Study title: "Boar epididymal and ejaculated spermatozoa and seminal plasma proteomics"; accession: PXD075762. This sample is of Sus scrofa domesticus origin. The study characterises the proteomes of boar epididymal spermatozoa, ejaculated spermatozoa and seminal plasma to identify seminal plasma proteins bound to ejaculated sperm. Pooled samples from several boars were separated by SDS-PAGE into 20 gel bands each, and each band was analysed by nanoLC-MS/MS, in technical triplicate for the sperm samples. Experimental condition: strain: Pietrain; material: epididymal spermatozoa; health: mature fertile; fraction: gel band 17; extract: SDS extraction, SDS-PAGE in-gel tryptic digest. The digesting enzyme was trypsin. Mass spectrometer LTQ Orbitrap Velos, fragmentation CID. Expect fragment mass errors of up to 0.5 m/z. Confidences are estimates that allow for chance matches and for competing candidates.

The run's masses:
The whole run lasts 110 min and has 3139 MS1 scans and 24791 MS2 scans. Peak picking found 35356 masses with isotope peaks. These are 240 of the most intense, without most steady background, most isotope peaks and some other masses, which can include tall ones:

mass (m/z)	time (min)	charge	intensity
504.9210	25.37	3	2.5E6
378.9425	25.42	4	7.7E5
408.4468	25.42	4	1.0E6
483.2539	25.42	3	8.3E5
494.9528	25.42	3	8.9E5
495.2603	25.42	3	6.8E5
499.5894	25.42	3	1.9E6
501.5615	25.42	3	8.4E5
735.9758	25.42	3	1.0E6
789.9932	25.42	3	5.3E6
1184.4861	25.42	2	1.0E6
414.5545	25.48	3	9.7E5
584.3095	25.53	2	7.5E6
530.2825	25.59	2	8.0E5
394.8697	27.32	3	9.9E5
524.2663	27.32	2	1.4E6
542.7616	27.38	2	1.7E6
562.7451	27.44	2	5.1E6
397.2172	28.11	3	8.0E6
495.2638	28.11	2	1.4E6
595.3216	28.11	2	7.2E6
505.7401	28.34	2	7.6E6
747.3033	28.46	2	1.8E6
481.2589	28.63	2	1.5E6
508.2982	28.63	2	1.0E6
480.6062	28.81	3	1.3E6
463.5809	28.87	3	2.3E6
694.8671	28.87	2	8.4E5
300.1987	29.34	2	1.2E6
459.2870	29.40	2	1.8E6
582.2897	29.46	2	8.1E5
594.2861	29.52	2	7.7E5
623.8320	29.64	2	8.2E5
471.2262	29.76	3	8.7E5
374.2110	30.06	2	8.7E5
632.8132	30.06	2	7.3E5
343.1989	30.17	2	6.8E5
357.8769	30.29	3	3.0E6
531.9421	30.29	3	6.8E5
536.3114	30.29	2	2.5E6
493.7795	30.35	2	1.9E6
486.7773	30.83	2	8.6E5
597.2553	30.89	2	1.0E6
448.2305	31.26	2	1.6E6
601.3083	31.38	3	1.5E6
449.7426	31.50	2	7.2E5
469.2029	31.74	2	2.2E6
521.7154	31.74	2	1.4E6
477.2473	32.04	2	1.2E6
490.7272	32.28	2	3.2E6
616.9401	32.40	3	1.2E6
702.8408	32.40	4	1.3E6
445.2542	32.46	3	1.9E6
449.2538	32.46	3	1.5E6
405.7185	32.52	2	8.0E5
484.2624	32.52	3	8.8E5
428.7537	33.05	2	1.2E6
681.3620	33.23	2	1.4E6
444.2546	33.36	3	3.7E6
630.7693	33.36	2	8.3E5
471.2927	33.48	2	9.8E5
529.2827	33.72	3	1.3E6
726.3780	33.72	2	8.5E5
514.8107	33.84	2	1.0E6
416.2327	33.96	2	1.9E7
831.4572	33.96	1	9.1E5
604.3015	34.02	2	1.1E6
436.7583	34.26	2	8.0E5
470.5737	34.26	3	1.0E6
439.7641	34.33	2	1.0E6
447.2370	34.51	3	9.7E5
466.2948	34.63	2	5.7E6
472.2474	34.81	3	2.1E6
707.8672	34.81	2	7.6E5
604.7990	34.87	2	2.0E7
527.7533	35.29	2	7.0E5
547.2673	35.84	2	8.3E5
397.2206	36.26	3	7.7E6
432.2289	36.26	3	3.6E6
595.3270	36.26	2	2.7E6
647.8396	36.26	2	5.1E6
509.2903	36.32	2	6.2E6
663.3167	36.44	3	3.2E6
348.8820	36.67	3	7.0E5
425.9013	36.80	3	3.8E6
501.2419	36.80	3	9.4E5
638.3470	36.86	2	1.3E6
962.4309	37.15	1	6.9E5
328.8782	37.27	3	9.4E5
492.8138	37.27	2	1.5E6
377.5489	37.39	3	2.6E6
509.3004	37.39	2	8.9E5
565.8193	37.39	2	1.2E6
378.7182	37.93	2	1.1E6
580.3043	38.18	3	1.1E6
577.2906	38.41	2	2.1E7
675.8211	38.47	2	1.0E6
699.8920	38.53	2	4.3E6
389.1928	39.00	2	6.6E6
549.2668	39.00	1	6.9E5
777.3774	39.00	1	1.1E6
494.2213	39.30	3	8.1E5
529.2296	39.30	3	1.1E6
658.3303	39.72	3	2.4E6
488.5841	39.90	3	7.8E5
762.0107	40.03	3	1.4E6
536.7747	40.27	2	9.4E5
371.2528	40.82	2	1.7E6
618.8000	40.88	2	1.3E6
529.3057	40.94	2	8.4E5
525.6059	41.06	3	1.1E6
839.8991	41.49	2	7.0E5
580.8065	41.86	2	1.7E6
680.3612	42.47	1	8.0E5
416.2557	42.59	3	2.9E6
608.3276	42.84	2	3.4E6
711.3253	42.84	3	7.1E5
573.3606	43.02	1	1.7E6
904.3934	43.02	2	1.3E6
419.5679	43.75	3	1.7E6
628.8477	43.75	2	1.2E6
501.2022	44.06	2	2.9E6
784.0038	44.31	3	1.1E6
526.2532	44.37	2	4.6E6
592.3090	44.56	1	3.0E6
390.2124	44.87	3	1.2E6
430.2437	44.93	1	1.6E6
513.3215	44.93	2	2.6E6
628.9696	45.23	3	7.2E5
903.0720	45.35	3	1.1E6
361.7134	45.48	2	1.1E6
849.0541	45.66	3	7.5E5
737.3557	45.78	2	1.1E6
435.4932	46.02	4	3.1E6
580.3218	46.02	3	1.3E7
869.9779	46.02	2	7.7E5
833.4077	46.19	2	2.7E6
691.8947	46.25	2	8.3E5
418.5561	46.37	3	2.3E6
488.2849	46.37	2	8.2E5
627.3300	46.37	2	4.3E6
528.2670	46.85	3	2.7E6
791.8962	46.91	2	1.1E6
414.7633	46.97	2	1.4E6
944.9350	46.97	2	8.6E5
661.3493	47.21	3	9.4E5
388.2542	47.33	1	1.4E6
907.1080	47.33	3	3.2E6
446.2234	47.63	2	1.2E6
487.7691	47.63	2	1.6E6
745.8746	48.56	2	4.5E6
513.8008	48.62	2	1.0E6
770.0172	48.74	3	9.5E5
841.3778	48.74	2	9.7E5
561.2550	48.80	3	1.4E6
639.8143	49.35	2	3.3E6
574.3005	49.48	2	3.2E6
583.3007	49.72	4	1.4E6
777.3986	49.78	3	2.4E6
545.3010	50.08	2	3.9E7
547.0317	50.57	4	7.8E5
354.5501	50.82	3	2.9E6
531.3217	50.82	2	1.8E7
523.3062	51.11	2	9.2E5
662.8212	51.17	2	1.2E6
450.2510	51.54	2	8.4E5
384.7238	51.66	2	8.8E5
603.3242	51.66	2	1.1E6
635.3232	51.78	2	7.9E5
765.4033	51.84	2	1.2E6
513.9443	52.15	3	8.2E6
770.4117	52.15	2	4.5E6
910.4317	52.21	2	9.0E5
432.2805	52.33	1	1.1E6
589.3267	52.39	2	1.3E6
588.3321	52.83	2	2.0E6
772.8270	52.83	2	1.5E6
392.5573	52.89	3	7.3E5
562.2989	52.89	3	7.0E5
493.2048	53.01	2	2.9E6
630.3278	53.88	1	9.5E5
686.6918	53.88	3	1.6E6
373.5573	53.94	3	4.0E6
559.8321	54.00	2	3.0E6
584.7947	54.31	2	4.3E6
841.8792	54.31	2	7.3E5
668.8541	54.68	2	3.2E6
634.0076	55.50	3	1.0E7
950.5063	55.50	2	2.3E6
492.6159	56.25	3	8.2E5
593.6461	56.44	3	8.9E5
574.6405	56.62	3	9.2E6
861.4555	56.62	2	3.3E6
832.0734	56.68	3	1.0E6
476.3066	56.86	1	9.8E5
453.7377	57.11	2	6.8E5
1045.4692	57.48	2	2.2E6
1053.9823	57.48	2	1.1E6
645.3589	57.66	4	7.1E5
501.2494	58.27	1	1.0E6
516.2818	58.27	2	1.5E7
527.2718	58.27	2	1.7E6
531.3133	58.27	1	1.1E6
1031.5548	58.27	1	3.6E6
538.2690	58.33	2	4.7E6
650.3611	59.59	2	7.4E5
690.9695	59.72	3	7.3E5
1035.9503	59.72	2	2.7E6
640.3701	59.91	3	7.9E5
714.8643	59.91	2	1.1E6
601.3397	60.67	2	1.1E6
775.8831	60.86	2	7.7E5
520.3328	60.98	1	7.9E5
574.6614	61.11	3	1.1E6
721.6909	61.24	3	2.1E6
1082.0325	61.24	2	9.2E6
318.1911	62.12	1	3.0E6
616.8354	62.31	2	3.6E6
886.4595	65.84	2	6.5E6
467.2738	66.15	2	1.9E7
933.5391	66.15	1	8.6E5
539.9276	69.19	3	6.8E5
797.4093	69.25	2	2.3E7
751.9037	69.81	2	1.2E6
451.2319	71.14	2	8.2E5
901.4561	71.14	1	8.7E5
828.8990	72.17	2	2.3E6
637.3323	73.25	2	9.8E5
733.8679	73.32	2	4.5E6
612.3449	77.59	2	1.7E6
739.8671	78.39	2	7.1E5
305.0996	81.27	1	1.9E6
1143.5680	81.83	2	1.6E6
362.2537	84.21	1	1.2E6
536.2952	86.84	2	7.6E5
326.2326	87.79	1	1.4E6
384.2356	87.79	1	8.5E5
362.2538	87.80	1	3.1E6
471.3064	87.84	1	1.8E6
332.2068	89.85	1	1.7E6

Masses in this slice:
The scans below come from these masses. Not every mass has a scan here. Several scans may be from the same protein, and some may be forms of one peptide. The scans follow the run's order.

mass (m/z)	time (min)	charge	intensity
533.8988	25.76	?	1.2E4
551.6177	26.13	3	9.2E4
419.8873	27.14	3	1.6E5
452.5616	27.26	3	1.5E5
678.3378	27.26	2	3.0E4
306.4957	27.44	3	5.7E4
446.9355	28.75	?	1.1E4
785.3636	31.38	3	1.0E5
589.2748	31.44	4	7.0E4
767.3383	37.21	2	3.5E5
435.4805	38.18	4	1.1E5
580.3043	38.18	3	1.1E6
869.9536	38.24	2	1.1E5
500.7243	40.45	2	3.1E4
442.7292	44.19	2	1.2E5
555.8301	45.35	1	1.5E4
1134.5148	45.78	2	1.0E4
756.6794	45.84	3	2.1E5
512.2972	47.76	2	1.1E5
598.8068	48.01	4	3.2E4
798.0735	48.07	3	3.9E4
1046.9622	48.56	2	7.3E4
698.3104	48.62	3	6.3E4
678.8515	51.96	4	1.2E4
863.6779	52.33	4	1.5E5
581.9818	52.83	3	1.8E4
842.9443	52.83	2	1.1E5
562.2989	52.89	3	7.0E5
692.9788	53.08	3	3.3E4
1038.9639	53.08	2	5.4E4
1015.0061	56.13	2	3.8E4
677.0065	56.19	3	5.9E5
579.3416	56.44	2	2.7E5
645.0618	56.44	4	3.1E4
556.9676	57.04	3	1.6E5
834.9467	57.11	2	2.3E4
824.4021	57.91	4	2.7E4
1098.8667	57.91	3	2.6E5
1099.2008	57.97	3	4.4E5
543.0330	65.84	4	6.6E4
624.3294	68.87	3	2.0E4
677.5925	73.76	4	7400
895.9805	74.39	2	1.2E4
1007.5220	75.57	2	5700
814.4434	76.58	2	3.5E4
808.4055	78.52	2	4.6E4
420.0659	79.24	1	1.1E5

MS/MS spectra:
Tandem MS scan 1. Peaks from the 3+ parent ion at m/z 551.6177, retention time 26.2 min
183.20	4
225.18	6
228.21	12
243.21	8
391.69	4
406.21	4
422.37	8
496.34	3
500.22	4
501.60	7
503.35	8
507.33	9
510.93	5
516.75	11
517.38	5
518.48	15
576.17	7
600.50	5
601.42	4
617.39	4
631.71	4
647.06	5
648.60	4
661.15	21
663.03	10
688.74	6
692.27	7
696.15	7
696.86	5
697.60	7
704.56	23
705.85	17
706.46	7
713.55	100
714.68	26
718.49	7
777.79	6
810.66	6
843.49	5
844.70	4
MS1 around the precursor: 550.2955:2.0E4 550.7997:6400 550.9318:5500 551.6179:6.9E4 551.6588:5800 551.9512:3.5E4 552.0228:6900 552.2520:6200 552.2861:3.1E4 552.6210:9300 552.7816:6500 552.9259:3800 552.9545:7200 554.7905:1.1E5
Peak identities: y2 +HS (243.21), y3 +Y (406.21), y4 +P (503.35), y5 +N (617.39), y7 +PE (843.49), y7²⁺ (422.37), y11²⁺ (663.03), y12²⁺ +T (713.55), b2 +VK (228.21), b5 +TDR (600.50), b6 +P (697.60), b7 +L (810.66), b10²⁺ +PEN (576.17), b12²⁺ +PY (705.85), b13³⁺ +H (516.75), y2-H2O (225.18), y9-H2O²⁺ (518.48), y12-H2O²⁺ (704.56)
Candidate peptides: {"VKTDRPLPENPYHS": "99%"}
Source protein: NADH dehydrogenase [ubiquinone] 1 alpha subcomplex subunit 8 (NDUFA8, F1SLR1)

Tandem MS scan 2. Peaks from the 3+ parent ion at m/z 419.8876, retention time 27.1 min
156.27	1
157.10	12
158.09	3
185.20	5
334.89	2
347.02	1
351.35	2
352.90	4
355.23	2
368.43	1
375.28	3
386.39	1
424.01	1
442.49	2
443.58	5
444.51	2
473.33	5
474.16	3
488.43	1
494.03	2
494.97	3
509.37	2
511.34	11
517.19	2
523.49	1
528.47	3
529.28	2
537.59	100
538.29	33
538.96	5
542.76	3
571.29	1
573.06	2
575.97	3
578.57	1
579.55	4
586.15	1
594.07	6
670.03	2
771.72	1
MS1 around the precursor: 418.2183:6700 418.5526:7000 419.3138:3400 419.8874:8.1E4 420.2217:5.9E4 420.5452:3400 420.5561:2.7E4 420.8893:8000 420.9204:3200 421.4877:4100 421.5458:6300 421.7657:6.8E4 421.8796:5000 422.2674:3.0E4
Peak identities: y8²⁺ (537.59), y9²⁺ +L (594.07), b2 +AL (185.20), a2 or y1-H2O (157.10)
Candidate peptides: {"ALEHKNRM[+15.9949]SR": "95%"}
Source protein: Eukaryotic translation initiation factor 3 subunit A (EIF3A, A0A0B8S089)

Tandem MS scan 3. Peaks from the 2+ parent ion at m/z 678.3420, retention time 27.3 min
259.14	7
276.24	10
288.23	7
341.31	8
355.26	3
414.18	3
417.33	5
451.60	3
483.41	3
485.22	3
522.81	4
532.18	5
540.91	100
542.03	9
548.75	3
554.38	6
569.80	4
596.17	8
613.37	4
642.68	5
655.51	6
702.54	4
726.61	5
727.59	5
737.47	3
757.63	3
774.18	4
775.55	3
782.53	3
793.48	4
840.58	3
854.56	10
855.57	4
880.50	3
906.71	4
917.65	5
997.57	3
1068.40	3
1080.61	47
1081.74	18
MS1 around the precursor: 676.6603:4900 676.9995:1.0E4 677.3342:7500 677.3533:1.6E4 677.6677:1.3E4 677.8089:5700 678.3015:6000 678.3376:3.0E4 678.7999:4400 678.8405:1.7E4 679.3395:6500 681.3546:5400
Peak identities: y2 +IR (288.23), y3 +E (417.33), y4 +H (554.38), y5 +T (655.51), y6 +A (726.61), y7 +Q (854.56), y9 +PE (1080.61), y9²⁺ (540.91), b2 +FQ (276.24), b2-NH3 (259.14), b3-H2O (355.26), b4-NH3 (485.22), b5-NH3 (613.37), y7 isotope (855.57), y9 isotope (1081.74)
Candidate peptides: {"FQPEQATHEIR": "99%"}
Source protein: Testis-specific serine/threonine-protein kinase 4 (TSSK4, A0A287AY08)

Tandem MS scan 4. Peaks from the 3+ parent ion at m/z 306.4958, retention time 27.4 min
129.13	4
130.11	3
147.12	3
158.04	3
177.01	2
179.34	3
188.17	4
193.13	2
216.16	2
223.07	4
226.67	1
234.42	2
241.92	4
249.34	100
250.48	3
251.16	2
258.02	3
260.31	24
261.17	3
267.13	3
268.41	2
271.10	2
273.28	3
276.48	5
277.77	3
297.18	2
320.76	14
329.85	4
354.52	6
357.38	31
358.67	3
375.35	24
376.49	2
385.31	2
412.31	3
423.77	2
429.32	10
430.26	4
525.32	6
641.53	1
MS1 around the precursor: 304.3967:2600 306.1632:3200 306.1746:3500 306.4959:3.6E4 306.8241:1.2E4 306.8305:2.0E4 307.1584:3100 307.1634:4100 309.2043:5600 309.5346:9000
Peak identities: y1 +K (147.12), y2 +L (260.31), y3 +D (375.35), b2 +EH (267.13), b5²⁺ +YID (329.85), y1-H2O (129.13), y3-H2O (357.38), b2-H2O (249.34), b3-H2O (412.31), b4-H2O (525.32), b5-H2O²⁺ (320.76), y3 isotope (376.49)
Candidate peptides: {"EHYIDLK": "70%", "something unlisted": "30%"}
Source protein: Nucleoside diphosphate kinase B (NME2, Q2EN76) (or a close relative), if the peptide is right

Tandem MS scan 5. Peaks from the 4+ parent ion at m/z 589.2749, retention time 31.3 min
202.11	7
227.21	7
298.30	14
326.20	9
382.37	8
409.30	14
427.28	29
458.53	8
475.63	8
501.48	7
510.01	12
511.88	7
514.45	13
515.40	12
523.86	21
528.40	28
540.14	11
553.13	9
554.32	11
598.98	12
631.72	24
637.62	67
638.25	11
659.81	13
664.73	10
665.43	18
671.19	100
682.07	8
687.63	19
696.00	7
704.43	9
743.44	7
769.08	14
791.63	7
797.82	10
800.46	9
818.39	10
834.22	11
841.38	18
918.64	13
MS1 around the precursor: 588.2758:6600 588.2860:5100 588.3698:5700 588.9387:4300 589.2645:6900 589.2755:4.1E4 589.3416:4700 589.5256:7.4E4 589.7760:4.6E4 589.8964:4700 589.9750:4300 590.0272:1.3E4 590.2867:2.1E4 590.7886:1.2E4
Peak identities: y4 (553.13), y12²⁺ (638.25), y13²⁺ +V (687.63), y13³⁺ (458.53), y14²⁺ +Y (769.08), y15²⁺ +G (797.82), y16²⁺ +S (841.38), y19³⁺ +TDN (671.19), b8 (818.39), b2-H2O (227.21), b3-H2O (326.20), b4-H2O (427.28), b7-H2O (743.44)
Candidate peptides: {"EDVTDNSGYVSGYKGAGTYDKK": "90%"}
Source protein: Tubulin polymerization promoting protein family member 2 (TPPP2, A0A8D0QLY7)

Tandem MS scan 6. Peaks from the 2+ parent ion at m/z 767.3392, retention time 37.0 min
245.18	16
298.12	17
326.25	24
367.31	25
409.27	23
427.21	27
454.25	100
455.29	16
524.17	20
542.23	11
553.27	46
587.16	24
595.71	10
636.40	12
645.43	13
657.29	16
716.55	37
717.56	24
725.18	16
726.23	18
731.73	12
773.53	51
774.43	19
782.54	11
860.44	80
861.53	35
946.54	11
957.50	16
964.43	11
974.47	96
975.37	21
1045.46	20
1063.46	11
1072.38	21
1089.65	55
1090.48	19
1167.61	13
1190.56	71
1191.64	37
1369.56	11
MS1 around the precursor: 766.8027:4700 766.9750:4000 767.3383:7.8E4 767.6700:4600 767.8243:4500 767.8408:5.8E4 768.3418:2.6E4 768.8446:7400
Peak identities: y3 +GYK (367.31), y4 +S (454.25), y5 +V (553.27), y6 +Y (716.55), y7 +G (773.53), y8 +S (860.44), y9 +N (974.47), y10 +D (1089.65), y11 +T (1190.56), y11²⁺ (595.71), y12²⁺ +V (645.43), b2 +ED (245.18), b11 (1167.61), y9-NH3 (957.50), y12-H2O²⁺ (636.40), b3-H2O (326.25), b4-H2O (427.21), b5-H2O (542.23), b6-NH3 (657.29), b9-NH3 (964.43), b10-NH3 (1063.46), b13-H2O (1369.56), y4 isotope (455.29), y7 isotope (774.43), y8 isotope (861.53), y9 isotope (975.37), y10 isotope (1090.48), y11 isotope (1191.64)
Candidate peptides: {"EDVTDNSGYVSGYK": "99%"}
Source protein: Tubulin polymerization promoting protein family member 2 (TPPP2, A0A8D0QLY7)

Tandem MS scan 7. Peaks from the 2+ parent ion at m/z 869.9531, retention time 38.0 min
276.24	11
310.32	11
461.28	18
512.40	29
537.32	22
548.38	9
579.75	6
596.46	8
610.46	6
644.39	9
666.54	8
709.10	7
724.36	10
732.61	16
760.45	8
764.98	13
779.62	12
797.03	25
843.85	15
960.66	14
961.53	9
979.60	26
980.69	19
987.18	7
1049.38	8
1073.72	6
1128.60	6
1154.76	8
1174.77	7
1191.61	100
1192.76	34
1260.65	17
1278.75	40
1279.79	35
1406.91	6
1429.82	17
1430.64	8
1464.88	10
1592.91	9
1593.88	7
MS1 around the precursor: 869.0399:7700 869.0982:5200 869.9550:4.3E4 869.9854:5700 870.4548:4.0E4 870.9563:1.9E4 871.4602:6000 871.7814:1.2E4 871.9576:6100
Peak identities: y2 +YK (310.32), y4 +NI (537.32), y5 +E (666.54), y6 +L (779.62), y8 +EA (979.60), y10 +PD (1191.61), y10²⁺ (596.46), y11 +S (1278.75), y12 +K (1406.91), y13²⁺ +G (732.61), b2 +FK (276.24), b4 +GK (461.28), b5 +S (548.38), b7 +PD (760.45), b9 +EA (960.66), b10 +L (1073.72), b13 +ENI (1429.82), b14 +Y (1592.91), y11-H2O (1260.65), b9 isotope (961.53), y8 isotope (980.69), y10 isotope (1192.76), y11 isotope (1279.79), b13 isotope (1430.64), b14 isotope (1593.88)
Candidate peptides: {"FKGKSPDEALENIYK": "99%"}
Source protein: Tubulin polymerization promoting protein family member 2 (TPPP2, A0A8D0QLY7)

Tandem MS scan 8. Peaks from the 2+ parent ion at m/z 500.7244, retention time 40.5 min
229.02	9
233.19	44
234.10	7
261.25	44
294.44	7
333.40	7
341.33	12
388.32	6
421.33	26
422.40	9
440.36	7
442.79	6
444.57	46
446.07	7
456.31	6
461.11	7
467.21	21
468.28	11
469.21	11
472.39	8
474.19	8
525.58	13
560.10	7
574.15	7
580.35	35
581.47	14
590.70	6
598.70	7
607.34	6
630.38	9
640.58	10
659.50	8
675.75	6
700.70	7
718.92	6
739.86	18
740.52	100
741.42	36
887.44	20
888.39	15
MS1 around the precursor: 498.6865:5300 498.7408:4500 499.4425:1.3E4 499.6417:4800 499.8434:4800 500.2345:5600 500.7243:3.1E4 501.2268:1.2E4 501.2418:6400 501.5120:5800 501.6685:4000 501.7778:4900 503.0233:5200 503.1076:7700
Peak identities: y3 +C[+57.0215]C[+57.0215]K (467.21), y4 +L (580.35), y5 +C[+57.0215] (740.52), y6 +F (887.44), y6²⁺ (444.57), b2 +IF (261.25), b3 +C[+57.0215] (421.33), a2 (233.19), b3 isotope (422.40), y4 isotope (581.47), y5 isotope (741.42)
Candidate peptides: {"IFC[+57.0215]LC[+57.0215]C[+57.0215]K": "98%"}
Source protein: Testis expressed 48 (TEX48, A0A8D0RZV3)

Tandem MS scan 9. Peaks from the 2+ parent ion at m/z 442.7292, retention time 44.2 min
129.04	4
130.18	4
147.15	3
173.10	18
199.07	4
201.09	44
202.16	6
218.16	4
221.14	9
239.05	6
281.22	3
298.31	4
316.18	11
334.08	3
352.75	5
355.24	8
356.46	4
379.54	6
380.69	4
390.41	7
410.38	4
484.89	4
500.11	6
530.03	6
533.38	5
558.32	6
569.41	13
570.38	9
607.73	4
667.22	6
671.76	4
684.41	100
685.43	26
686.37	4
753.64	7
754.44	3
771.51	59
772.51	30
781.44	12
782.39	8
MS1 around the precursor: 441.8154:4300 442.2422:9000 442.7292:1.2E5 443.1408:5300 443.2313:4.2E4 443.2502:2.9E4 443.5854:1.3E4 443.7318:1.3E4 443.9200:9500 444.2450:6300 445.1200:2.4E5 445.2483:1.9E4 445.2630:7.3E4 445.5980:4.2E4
Peak identities: y1 +K (147.15), y2 +A (218.16), y5 +FGF (569.41), y6 +D (684.41), y7 +S (771.51), b2 +IS (201.09), b3 +D (316.18), b3-H2O (298.31), a2 (173.10), y6 isotope (685.43), y7 isotope (772.51)
Candidate peptides: {"ISDFGFAK": "99%"}
Source protein: Testis-specific serine/threonine-protein kinase 4 (TSSK4, A0A287AY08)

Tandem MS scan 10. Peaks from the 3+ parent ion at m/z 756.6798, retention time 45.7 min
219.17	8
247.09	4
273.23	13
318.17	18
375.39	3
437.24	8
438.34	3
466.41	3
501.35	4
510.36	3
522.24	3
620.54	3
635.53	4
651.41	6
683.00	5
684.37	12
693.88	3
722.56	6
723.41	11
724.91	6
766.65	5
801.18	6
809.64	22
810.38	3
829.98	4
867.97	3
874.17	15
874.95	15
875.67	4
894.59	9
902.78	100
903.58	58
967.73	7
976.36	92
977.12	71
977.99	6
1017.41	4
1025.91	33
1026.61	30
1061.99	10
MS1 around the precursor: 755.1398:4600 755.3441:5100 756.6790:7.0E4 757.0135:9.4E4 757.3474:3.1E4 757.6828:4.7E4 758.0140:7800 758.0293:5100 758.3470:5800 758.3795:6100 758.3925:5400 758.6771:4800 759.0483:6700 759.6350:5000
Peak identities: y13²⁺ (722.56), y15²⁺ +SS (809.64), y16²⁺ +E (874.17), y17²⁺ +G (902.78), y18²⁺ +F (976.36), y19²⁺ +V (1025.91), y19³⁺ (684.37), b2 +FA (219.17), b3 +V (318.17), b5 +FG (522.24), b6 +E (651.41), b9-H2O (894.59)
Candidate peptides: {"FAVFGESSSSGTEMNNKNFSK": "90%"}
Source protein: Tubulin polymerization promoting protein family member 2 (TPPP2, A0A8D0QLY7)

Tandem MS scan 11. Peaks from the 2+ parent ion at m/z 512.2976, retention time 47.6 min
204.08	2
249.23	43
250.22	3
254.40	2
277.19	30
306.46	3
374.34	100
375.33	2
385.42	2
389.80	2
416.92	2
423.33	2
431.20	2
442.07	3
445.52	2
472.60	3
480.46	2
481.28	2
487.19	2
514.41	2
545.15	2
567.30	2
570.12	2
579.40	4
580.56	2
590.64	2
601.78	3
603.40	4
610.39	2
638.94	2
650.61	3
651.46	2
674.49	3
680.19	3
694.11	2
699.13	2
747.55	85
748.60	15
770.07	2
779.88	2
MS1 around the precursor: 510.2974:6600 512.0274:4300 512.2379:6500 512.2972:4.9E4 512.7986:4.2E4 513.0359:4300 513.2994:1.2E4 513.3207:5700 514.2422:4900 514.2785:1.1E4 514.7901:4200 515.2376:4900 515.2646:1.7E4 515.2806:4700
Peak identities: y3 +LYK (423.33), y5 +GV (579.40), y6 +A (650.61), y7 +P (747.55), b2 +YL (277.19), b3 +P (374.34), b4 +A (445.52), a2 (249.23), b3 isotope (375.33), y5 isotope (580.56), y7 isotope (748.60)
Candidate peptides: {"YLPAGVLYK": "90%"}
Source protein: 6-pyruvoyl tetrahydrobiopterin synthase (PTS, A0A4X1TBY4)

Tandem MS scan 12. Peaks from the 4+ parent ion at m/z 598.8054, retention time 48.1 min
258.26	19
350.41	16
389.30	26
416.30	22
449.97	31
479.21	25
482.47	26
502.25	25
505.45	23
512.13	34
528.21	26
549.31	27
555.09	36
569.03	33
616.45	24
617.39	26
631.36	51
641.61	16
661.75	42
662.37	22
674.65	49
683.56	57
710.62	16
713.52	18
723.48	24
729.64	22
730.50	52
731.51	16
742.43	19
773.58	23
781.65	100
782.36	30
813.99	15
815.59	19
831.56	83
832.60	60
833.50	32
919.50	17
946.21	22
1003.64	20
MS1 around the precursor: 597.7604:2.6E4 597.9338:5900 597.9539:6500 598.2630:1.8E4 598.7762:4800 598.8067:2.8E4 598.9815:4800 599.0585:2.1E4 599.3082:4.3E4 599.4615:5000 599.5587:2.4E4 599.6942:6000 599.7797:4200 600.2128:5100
Peak identities: y3 +LEK (389.30), y4 +L (502.25), y5 +N (616.45), y6 +N (730.50), y7 +T (831.56), b9²⁺ (569.03), b12²⁺ +AGT (683.56), b14²⁺ +PV (781.65), b15³⁺ +T (555.09), b17²⁺ +NN (946.21), b17³⁺ (631.36), y2-H2O (258.26), y6-NH3 (713.52), y6 isotope (731.51)
Candidate peptides: {"LC[+57.0215]QHFEALHAGTPVTNNLLEK": "90%"}
Source protein: Sperm acrosome associated 9 (A0A4X1T5H9)

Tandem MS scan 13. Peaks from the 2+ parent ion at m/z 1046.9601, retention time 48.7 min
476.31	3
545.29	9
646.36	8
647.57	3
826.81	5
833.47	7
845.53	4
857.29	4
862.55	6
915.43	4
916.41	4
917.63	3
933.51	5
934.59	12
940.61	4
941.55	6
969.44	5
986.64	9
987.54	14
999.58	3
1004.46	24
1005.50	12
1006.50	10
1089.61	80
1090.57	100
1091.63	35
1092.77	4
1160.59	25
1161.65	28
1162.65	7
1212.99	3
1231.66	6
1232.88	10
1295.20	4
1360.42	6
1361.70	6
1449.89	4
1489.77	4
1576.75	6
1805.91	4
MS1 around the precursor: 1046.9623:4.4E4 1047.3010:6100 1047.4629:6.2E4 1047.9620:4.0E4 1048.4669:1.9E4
Peak identities: y6 (545.29), y7 +T (646.36), y10 +PC[+57.0215]W (1089.61), y11 +A (1160.59), y12 +A (1231.66), b8 (862.55), b9 +A (933.51), b10 +A (1004.46), b9-H2O (915.43), b10-NH3 (987.54), b10 isotope (1005.50)
Candidate peptides: {"M[+15.9949]AADLSQEAAPC[+57.0215]WTGAGQGR": "90%"}
Source protein: Glypican 2 (GPC2, A0A8D0QZT8)

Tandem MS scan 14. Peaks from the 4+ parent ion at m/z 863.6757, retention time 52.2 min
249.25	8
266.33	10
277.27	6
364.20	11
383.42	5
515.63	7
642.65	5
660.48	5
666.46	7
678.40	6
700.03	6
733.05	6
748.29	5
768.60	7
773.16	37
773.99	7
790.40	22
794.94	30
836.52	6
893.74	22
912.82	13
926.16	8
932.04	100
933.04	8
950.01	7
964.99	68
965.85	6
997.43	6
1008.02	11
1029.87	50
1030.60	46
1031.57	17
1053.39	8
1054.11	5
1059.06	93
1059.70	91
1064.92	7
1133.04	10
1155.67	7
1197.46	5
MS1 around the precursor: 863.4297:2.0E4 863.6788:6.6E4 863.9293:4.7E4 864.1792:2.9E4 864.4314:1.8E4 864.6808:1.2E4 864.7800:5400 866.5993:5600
Peak identities: y18²⁺ (1008.02), y20²⁺ +HL (1133.04), y25³⁺ (912.82), y26³⁺ +G (932.04), y27³⁺ +V (964.99), y29³⁺ +PV (1030.60), y30³⁺ +S (1059.06), b2 +YL (277.27), b3 +S (364.20), b8 (773.16), a2 (249.25), y16²⁺ or y24³⁺ (893.74), b8 isotope (773.99)
Candidate peptides: {"YLSPVVGGSQAQHLDNPELDAEASSPDLQ[+0.9840]TRR": "65%", "something unlisted": "35%"}
Source protein: Glypican 2 (GPC2, A0A8D0QZT8), if the peptide is right

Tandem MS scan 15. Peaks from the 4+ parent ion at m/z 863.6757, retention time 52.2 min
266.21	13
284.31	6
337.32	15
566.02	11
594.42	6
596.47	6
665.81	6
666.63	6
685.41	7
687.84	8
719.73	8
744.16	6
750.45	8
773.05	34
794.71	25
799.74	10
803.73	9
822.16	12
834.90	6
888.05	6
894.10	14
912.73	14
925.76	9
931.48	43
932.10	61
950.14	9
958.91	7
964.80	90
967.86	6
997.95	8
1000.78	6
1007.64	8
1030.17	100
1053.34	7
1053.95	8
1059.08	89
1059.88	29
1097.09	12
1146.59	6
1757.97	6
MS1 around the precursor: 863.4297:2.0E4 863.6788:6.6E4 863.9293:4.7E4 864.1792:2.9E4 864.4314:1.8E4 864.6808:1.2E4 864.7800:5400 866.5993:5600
Peak identities: y5²⁺ (337.32), y10²⁺ (566.02), y17²⁺ (950.14), y18²⁺ +D (1007.64), y26³⁺ (931.48), y27³⁺ +V (964.80), y29³⁺ +PV (1030.17), b8 (773.05), y9 or b11 (1059.08)
Candidate peptides: {"YLSPVVGGSQAQHLDNPELDAEASSPDLQTRR at M+1": "45%", "YLSPVVGGSQ[+0.9840]AQHLDNPELDAEASSPDLQTRR": "15%", "YLSPVVGGSQAQ[+0.9840]HLDNPELDAEASSPDLQTRR": "15%", "YLSPVVGGSQAQHLDN[+0.9840]PELDAEASSPDLQTRR": "10%", "something unlisted": "15%"}
Source protein: Glypican 2 (GPC2, A0A8D0QZT8)

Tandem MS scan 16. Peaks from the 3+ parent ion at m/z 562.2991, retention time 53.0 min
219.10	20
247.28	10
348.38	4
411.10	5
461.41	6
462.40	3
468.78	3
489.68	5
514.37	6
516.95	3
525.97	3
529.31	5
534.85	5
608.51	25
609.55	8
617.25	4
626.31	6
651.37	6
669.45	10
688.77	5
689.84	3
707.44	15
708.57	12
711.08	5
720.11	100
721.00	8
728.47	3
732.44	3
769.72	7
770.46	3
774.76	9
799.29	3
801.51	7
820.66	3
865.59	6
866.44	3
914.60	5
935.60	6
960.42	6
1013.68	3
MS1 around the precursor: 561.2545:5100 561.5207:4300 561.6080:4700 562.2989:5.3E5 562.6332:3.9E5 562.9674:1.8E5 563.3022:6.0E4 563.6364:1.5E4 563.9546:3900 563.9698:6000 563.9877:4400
Peak identities: y4 (461.41), y5 +F (608.51), y6 +V (707.44), y7 +I (820.66), y7²⁺ (411.10), y8 +D (935.60), y12²⁺ (669.45), y13²⁺ +T (720.11), y14²⁺ +V (769.72), b2 +M[+15.9949]V (247.28), b3 +T (348.38), b6 +STD (651.37), b8 +VD (865.59), b7-H2O (732.44), a2 (219.10), y5 isotope (609.55), b8 isotope (866.44)
Candidate peptides: {"M[+15.9949]VTSTDVDIVFSKVK": "99%"}
Source protein: Tubulin polymerization promoting protein family member 2 (TPPP2, A0A8D0QLY7)

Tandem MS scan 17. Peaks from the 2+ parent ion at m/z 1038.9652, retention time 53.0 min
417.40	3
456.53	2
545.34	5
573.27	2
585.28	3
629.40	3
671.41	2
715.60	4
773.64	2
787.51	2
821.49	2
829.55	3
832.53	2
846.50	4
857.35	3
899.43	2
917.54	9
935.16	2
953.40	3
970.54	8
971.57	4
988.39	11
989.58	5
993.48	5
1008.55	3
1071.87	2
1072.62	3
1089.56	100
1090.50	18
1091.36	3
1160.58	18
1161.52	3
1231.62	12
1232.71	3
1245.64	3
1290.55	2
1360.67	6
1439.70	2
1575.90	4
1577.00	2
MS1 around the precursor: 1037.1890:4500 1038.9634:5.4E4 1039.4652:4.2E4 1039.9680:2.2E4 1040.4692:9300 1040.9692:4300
Compared with scan 13, this peptide measures about 15.99 Da lighter. The peaks in common include scan 13's y6, y10, y11 and y12. Moved by the same mass: scan 13's b8 to 846.50, b9 to 917.54, b10 to 988.39.
Peak identities: y4 (417.40), y6 +GA (545.34), y8 +WT (832.53), y10 +PC[+57.0215] (1089.56), y11 +A (1160.58), y12 +A (1231.62), y13 +E (1360.67), y15 +SQ (1575.90), b8 (846.50), b9 +A (917.54), b10 +A (988.39), b12 +PC[+57.0215] (1245.64), y7-NH3 (629.40), y10-NH3 (1072.62), b8-NH3 (829.55), b9-H2O (899.43), b10-H2O (970.54), b10 isotope (989.58), y10 isotope (1090.50), y11 isotope (1161.52), y12 isotope (1232.71), y15 isotope (1577.00)
Candidate peptides: {"MAADLSQEAAPC[+57.0215]WTGAGQGR": "90%"}
Source protein: Glypican 2 (GPC2, A0A8D0QZT8)

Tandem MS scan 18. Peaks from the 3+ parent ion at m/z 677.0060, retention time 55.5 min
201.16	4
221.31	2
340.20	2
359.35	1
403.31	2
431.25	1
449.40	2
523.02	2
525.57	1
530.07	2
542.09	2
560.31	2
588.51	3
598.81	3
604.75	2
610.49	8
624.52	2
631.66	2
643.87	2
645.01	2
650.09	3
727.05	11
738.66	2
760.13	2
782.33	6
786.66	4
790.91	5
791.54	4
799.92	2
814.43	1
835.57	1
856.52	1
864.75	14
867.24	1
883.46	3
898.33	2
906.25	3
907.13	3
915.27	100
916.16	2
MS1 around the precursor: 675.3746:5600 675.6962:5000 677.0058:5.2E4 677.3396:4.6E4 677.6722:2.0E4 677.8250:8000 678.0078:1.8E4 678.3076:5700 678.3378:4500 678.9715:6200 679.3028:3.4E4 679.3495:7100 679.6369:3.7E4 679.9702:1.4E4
Peak identities: y12²⁺ (727.05), y13²⁺ +Q (790.91), y14²⁺ +F (864.75), y15²⁺ +T (915.27), y15³⁺ (610.49), b2 +TV (201.16)
Candidate peptides: {"TVTFQQFQEAM[+15.9949]KELGQK": "90%"}
Source protein: Tubulin polymerization promoting protein family member 2 (TPPP2, A0A8D0QLY7)

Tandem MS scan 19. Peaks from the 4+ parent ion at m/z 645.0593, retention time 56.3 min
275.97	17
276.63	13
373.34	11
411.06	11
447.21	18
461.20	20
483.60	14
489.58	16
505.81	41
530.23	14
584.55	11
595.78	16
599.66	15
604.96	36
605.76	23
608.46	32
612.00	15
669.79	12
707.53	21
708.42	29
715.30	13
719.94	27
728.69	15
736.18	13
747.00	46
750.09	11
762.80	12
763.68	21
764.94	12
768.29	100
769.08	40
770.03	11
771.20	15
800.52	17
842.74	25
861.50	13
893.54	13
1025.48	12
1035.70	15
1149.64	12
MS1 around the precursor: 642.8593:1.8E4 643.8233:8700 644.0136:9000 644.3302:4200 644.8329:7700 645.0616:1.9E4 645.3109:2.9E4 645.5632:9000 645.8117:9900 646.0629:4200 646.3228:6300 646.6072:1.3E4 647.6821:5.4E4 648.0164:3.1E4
Against scan 16, this peptide measures about 892.33 Da heavier. The peaks in common include scan 16's y4, y5, y6, y7²⁺, y12²⁺ and y13²⁺.
Peak identities: y4 (461.20), y5 +F (608.46), y6 +V (707.53), y7²⁺ +I (411.06), y10 +DVD (1149.64), y12²⁺ +ST (669.79), y13²⁺ +T (719.94), y21³⁺ (768.29), b2 +DC[+57.0215] (275.97), b6 (708.42), b8 +GK (893.54), b8²⁺ (447.21), b11-H2O²⁺ (612.00)
Candidate peptides: {"DC[+57.0215]GIM[+15.9949]DGKM[+15.9949]VTSTDVDIVFSKVK": "99%"}
Source protein: Tubulin polymerization promoting protein family member 2 (TPPP2, A0A8D0QLY7)

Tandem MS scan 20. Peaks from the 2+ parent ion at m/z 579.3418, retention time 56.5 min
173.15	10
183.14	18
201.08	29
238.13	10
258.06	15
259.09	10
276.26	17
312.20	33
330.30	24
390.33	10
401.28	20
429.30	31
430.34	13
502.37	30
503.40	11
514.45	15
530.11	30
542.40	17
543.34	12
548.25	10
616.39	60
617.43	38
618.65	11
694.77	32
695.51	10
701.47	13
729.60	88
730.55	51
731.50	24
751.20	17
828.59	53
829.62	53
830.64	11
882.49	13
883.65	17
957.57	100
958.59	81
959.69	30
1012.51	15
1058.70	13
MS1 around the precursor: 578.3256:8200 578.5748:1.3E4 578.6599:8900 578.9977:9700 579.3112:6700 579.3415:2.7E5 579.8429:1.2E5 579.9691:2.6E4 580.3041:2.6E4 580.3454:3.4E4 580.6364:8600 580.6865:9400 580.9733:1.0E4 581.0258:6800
Peak identities: y2 +EK (276.26), y4 +IL (502.37), y5 +N (616.39), y6 +I (729.60), y7 +V (828.59), y8 +E (957.57), y9 +T (1058.70), y9²⁺ (530.11), b2 +VT (201.08), b3 +E (330.30), b4 +V (429.30), b5 +I (542.40), b8 +NIL (882.49), b2-H2O (183.14), b3-H2O (312.20), a2 (173.15), a4 (401.28), y4 isotope (503.40), y6 isotope (730.55)
Candidate peptides: {"VTEVINILEK": "99%"}
Source protein: LY6/PLAUR domain containing 4 (LYPD4, D3K5J4)

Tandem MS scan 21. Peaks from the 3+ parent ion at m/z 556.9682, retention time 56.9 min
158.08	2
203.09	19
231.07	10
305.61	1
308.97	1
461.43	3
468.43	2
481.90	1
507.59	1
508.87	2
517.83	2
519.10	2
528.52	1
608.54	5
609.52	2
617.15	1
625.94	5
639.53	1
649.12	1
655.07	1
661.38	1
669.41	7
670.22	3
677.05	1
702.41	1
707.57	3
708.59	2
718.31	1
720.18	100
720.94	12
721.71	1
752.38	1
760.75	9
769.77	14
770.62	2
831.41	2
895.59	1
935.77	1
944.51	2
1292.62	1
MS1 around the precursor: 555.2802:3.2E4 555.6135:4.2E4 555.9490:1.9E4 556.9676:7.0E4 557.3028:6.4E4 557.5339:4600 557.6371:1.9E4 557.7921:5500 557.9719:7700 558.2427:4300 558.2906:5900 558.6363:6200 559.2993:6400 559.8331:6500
Compared with scan 16, this peptide measures about 15.99 Da lighter. Shared peaks include scan 16's y4, y5, y6, y12²⁺, y13²⁺ and y14²⁺. Shifted by that mass: scan 16's b2 to 231.07.
Peak identities: y4 (461.43), y5 +F (608.54), y6 +V (707.57), y9²⁺ +VDI (517.83), y11²⁺ +TD (625.94), y12²⁺ +S (669.41), y13²⁺ +T (720.18), y14²⁺ +V (769.77), b2 +MV (231.07), y14-H2O²⁺ (760.75), b8-H2O (831.41), a2 (203.09), y5 isotope (609.52)
Candidate peptides: {"MVTSTDVDIVFSKVK": "99%"}
Source protein: Tubulin polymerization promoting protein family member 2 (TPPP2, A0A8D0QLY7)

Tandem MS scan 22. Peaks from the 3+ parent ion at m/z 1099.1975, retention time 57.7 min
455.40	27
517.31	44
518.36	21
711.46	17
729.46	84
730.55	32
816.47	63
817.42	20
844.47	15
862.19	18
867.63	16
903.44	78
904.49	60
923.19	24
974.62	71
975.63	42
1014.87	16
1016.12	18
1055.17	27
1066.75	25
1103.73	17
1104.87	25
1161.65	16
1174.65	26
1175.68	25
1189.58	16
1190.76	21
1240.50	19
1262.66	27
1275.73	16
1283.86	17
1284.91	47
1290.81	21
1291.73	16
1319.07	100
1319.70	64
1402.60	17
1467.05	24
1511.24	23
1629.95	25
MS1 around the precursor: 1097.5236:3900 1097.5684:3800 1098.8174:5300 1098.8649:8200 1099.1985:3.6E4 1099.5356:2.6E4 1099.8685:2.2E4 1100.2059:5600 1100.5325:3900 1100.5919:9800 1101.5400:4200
Peak identities: y4 (517.31), y6 +PD (729.46), y7 +S (816.47), y8 +S (903.44), y9 +A (974.62), y10 +E (1103.73), y11 +A (1174.65), y13 +LD (1402.60), y19²⁺ (1055.17), y24²⁺ (1290.81), y25²⁺ +G (1319.07), y28²⁺ +PVV (1467.05), b22²⁺ (1161.65), b24²⁺ +AS (1240.50), y6-H2O (711.46), y6 isotope (730.55), y7 isotope (817.42), y9 isotope (975.63)
Candidate peptides: {"YLSPVVGGSQAQHLDN[+0.9840]PELDAEASSPDLQTR": "60%", "YLSPVVGGSQAQ[+0.9840]HLDNPELDAEASSPDLQTR": "10%", "YLSPVVGGSQ[+0.9840]AQHLDNPELDAEASSPDLQTR": "10%", "something unlisted": "20%"}
Source protein: Glypican 2 (GPC2, A0A8D0QZT8), if the peptide is right

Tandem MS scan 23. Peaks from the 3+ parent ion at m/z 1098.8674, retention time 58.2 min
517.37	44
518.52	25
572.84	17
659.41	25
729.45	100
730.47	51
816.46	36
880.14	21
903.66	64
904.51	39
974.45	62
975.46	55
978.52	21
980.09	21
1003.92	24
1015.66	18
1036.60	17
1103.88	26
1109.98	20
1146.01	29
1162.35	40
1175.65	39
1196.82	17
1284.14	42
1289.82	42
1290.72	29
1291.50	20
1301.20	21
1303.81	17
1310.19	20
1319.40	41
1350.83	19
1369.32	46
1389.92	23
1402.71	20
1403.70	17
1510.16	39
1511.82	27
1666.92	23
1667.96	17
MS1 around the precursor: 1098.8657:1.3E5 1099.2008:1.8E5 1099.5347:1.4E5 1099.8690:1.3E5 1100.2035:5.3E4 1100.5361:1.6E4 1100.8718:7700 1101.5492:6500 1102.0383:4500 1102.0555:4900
Peak identities: y4 (517.37), y6 +PD (729.45), y7 +S (816.46), y8 +S (903.66), y9 +A (974.45), y13 (1402.71), b6 (659.41), b16 (1666.92), b19²⁺ +PEL (1003.92), b23²⁺ (1196.82), b27²⁺ (1389.92), y12 or y24²⁺ (1289.82), b29²⁺ or y29²⁺ (1510.16), y6 isotope (730.47), y8 isotope (904.51), y13 isotope (1403.70), b16 isotope (1667.96)
Candidate peptides: {"YLSPVVGGSQAQHLDNPELDAEASSPDLQTR": "90%"}
Source protein: Glypican 2 (GPC2, A0A8D0QZT8)

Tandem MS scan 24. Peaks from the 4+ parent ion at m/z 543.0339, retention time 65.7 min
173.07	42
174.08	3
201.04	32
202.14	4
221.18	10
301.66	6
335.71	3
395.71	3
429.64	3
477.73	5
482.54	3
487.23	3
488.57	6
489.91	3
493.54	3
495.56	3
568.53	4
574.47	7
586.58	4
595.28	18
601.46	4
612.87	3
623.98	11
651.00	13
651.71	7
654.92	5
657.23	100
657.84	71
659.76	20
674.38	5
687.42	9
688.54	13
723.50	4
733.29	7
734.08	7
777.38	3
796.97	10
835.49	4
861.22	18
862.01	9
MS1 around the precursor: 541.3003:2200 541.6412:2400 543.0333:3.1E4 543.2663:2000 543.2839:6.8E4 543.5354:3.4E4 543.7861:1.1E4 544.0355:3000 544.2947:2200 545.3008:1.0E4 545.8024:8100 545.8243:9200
Relative to scan 18, the neutral mass is about 140.11 Da heavier. Recurring here: that scan's b2. Shifted by that mass, divided by the ion's charge: scan 18's y12²⁺ to 796.97 (y13²⁺ here), y15³⁺ to 657.23 (y16³⁺ here).
Peak identities: y5 (601.46), y10²⁺ (595.28), y13²⁺ +QFQ (796.97), y16³⁺ +TFQ (657.23), b2 +TV (201.04), b6-H2O (687.42), b7-NH3 (835.49), a2 (173.07), y11²⁺ or b17-H2O³⁺ (659.76), y14²⁺ or b15-H2O²⁺ (861.22)
Candidate peptides: {"TVTFQQFQEAMKELGQKR": "99%"}
Source protein: Tubulin polymerization promoting protein family member 2 (TPPP2, A0A8D0QLY7)

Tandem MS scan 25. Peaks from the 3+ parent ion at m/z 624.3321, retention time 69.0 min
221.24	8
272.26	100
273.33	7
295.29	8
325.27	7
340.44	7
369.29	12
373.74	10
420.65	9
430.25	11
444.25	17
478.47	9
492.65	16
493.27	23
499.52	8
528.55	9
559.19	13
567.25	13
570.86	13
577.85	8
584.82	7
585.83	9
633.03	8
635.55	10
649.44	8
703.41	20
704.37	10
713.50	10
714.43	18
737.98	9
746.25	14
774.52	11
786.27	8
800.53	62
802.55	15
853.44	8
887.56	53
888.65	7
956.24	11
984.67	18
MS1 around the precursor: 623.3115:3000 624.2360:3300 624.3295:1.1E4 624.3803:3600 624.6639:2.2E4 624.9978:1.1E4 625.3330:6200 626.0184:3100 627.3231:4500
Peak identities: y2 +PR (272.26), y6 (703.41), y11²⁺ (577.85), b11²⁺ (584.82), b13²⁺ +VC[+57.0215] (714.43), b15²⁺ +GD (800.53), y3-H2O (369.29), b3-H2O (295.29), b7 or y7 (774.52), y8 or b8 (887.56), b9 or y9 (984.67), y6 isotope (704.37)
Candidate peptides: {"VRGFWAGLPLAVC[+57.0215]GDPR": "90%"}
Source protein: Glypican 2 (GPC2, A0A8D0QZT8)

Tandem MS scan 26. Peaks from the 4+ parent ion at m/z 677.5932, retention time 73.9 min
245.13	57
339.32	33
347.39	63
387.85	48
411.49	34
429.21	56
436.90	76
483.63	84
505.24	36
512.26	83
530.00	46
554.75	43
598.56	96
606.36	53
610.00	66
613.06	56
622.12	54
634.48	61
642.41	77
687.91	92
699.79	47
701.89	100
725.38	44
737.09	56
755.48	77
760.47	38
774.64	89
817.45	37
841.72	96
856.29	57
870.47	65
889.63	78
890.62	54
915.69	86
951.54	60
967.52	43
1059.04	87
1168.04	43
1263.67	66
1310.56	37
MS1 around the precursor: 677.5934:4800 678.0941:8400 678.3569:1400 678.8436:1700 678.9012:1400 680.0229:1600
Peak identities: y3 +VTK (347.39), y5 +TG (505.24), y6 +T (606.36), y8 +PA (774.64), y9 +D (889.63), y14³⁺ (483.63), y20³⁺ (737.09), y24²⁺ (1310.56), b4 (429.21), b8 (856.29), b14²⁺ (817.45), b17²⁺ +GKD (967.52), y9 isotope (890.62)
Candidate peptides: {"SPDEALENIYKLMEGKDPATTGVTK": "99%"}
Source protein: Tubulin polymerization promoting protein family member 2 (TPPP2, A0A8D0QLY7)

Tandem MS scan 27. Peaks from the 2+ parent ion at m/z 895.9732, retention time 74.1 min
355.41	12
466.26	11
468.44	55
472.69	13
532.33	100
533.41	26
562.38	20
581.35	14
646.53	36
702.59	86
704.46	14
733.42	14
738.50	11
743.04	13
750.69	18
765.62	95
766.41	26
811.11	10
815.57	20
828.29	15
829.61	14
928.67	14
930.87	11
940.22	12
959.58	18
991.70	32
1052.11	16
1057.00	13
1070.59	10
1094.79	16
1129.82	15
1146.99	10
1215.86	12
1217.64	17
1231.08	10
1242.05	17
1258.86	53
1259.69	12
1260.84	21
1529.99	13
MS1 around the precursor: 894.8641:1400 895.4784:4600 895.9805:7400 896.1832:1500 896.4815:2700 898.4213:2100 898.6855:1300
Peak identities: y4 (532.33), y6 +GL (702.59), y7 +L (815.57), y8 +I (928.67), y14 (1529.99), y14²⁺ (765.62), b12 (1258.86), b10-H2O (1070.59), y4 isotope (533.41), b12 isotope (1259.69)
Candidate peptides: {"FLPDSSSQILGLPLM[+15.9949]R at M+1": "65%", "something unlisted": "35%"}
Source protein: Polycystin family receptor for egg jelly (A0A8D0Z542), if the peptide is right

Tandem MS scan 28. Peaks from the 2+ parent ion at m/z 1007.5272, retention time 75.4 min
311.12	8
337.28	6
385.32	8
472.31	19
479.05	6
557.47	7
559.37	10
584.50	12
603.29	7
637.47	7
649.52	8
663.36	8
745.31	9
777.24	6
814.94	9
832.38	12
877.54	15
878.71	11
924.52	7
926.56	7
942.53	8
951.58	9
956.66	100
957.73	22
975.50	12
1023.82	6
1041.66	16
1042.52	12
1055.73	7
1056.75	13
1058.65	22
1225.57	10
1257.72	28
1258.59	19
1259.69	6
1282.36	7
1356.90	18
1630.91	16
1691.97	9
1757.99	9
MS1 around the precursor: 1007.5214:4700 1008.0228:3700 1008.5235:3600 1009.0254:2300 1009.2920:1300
Peak identities: y3 +PLR (385.32), y4 +S (472.31), y5 +S (559.37), y6 +W (745.31), y8 +PN (956.66), y9 +V (1055.73), y11 +SD (1257.72), y12 +V (1356.90), y16²⁺ (877.54), b10 (1058.65), b9-NH3 (942.53), b10-NH3 (1041.66), y8 isotope (957.73), b10-NH3 isotope (1042.52), y11 isotope (1258.59)
Candidate peptides: {"LFPVNSVSDVPNWSSPLR": "99%"}
Source protein: Polycystin family receptor for egg jelly (A0A8D0Z542)

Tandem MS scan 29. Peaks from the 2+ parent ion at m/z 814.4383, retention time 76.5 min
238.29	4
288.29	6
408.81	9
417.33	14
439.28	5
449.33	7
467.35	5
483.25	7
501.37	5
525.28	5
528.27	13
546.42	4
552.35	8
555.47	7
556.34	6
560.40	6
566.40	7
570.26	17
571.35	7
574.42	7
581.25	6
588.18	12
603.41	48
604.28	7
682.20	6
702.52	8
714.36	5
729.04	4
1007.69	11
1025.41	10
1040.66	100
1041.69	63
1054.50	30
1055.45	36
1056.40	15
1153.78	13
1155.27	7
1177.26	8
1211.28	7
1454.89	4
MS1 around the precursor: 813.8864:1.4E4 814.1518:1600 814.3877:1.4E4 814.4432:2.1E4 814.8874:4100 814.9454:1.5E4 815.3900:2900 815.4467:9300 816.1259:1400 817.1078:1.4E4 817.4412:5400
Peak identities: y2 +LR (288.29), y3 +E (417.33), y4 +W (603.41), y5 +V (702.52), y8 +PQL (1040.66), y9 +L (1153.78), b7 (588.18), b11 (1025.41), b7-H2O (570.26), b11-H2O (1007.69), a7 (560.40), b7-H2O isotope (571.35), y4 isotope (604.28), y8 isotope (1041.69)
Candidate peptides: {"TAAGSSLPQLVWELR": "90%"}
Source protein: Glypican 2 (GPC2, A0A8D0QZT8)

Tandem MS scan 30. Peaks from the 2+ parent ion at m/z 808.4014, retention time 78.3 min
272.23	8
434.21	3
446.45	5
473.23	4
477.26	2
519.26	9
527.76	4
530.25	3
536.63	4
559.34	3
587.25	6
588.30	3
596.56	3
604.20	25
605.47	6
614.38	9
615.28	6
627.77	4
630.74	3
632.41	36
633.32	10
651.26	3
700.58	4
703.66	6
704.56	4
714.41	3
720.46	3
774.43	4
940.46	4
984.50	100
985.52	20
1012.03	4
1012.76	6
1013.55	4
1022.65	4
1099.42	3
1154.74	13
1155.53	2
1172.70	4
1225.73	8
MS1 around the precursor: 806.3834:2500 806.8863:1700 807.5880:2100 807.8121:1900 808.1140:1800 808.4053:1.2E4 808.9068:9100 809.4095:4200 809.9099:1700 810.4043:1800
Peak identities: y2 +PR (272.23), y5 +C[+57.0215]GD (604.20), y7 +AV (774.43), y9 +PL (984.50), y11 +GL (1154.74), y12 +A (1225.73), b5 (519.26), b6 +L (632.41), b10 (1012.76), b11 +C[+57.0215] (1172.70), y5-NH3 (587.25), b6-H2O (614.38), a4 (434.21), y5-NH3 isotope (588.30), b6 isotope (633.32), y9 isotope (985.52)
Candidate peptides: {"GFWAGLPLAVC[+57.0215]GDPR": "90%"}
Source protein: Glypican 2 (GPC2, A0A8D0QZT8)

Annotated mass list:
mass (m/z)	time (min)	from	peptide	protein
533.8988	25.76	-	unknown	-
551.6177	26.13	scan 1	VKTDRPLPENPYHS	NDUFA8
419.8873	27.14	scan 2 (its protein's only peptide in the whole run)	ALEHKNRM[+15.9949]SR	EIF3A (rests on one peptide)
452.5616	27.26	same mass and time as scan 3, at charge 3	FQPEQATHEIR	TSSK4
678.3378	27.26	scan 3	FQPEQATHEIR	TSSK4
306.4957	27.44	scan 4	EHYIDLK (uncertain)	NME2 (or a close relative), if the peptide is right
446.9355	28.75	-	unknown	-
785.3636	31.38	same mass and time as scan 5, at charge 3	EDVTDNSGYVSGYKGAGTYDKK	TPPP2
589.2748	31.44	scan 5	EDVTDNSGYVSGYKGAGTYDKK	TPPP2
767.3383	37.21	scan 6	EDVTDNSGYVSGYK	TPPP2
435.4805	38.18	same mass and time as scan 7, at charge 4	FKGKSPDEALENIYK	TPPP2
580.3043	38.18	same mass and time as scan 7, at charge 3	FKGKSPDEALENIYK	TPPP2
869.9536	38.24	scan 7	FKGKSPDEALENIYK	TPPP2
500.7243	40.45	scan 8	IFC[+57.0215]LC[+57.0215]C[+57.0215]K	TEX48
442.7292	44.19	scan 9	ISDFGFAK	TSSK4
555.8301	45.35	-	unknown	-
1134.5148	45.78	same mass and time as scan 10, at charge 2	FAVFGESSSSGTEMNNKNFSK	TPPP2
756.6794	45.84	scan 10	FAVFGESSSSGTEMNNKNFSK	TPPP2
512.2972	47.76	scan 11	YLPAGVLYK	PTS
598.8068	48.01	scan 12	LC[+57.0215]QHFEALHAGTPVTNNLLEK	Sperm acrosome associated 9 (A0A4X1T5H9)
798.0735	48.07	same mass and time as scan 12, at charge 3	LC[+57.0215]QHFEALHAGTPVTNNLLEK	Sperm acrosome associated 9 (A0A4X1T5H9)
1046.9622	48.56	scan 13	M[+15.9949]AADLSQEAAPC[+57.0215]WTGAGQGR	GPC2
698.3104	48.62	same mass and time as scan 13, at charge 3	M[+15.9949]AADLSQEAAPC[+57.0215]WTGAGQGR	GPC2
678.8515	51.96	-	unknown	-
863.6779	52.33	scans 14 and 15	YLSPVVGGSQAQHLDNPELDAEASSPDLQ[+0.9840]TRR (uncertain)	GPC2, if the peptide is right
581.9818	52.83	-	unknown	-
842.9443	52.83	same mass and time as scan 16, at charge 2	M[+15.9949]VTSTDVDIVFSKVK	TPPP2
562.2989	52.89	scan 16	M[+15.9949]VTSTDVDIVFSKVK	TPPP2
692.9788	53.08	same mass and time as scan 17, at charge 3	MAADLSQEAAPC[+57.0215]WTGAGQGR	GPC2
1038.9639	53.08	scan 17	MAADLSQEAAPC[+57.0215]WTGAGQGR	GPC2
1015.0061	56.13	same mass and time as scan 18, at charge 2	TVTFQQFQEAM[+15.9949]KELGQK	TPPP2
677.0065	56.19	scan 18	TVTFQQFQEAM[+15.9949]KELGQK	TPPP2
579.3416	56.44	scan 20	VTEVINILEK	LYPD4
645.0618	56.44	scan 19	DC[+57.0215]GIM[+15.9949]DGKM[+15.9949]VTSTDVDIVFSKVK	TPPP2
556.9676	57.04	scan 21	MVTSTDVDIVFSKVK	TPPP2
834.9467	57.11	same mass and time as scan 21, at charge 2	MVTSTDVDIVFSKVK	TPPP2
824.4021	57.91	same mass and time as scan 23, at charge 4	YLSPVVGGSQAQHLDNPELDAEASSPDLQTR	GPC2
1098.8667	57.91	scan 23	YLSPVVGGSQAQHLDNPELDAEASSPDLQTR	GPC2
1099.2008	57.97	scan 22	YLSPVVGGSQAQHLDN[+0.9840]PELDAEASSPDLQTR (uncertain)	GPC2, if the peptide is right
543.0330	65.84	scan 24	TVTFQQFQEAMKELGQKR	TPPP2
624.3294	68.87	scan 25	VRGFWAGLPLAVC[+57.0215]GDPR	GPC2
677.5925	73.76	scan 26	SPDEALENIYKLMEGKDPATTGVTK	TPPP2
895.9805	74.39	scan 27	FLPDSSSQILGLPLM[+15.9949]R at M+1 (uncertain)	Polycystin family receptor for egg jelly (A0A8D0Z542), if the peptide is right
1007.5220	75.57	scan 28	LFPVNSVSDVPNWSSPLR	Polycystin family receptor for egg jelly (A0A8D0Z542)
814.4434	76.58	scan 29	TAAGSSLPQLVWELR	GPC2
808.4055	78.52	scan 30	GFWAGLPLAVC[+57.0215]GDPR	GPC2
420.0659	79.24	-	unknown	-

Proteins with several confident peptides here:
- Scans 3 and 9: 2 peptides of Testis-specific serine/threonine-protein kinase 4 (TSSK4, A0A287AY08). These scans cover residues 170-177 and 302-312 of its 334 residues.
- Scans 5, 6, 7, 10, 16, 18, 19, 21, 24 and 26: 9 peptides of Tubulin polymerization promoting protein family member 2 (TPPP2, A0A8D0QLY7). These scans cover residues 12-32, 36-58, 64-110 and 147-168 of its 171 residues.
- Scans 13, 15, 17, 23, 25, 29 and 30: 6 peptides of Glypican 2 (GPC2, A0A8D0QZT8). These scans cover residues 381-395 and 401-469 of its 577 residues. Scans 14 and 22 may belong here too.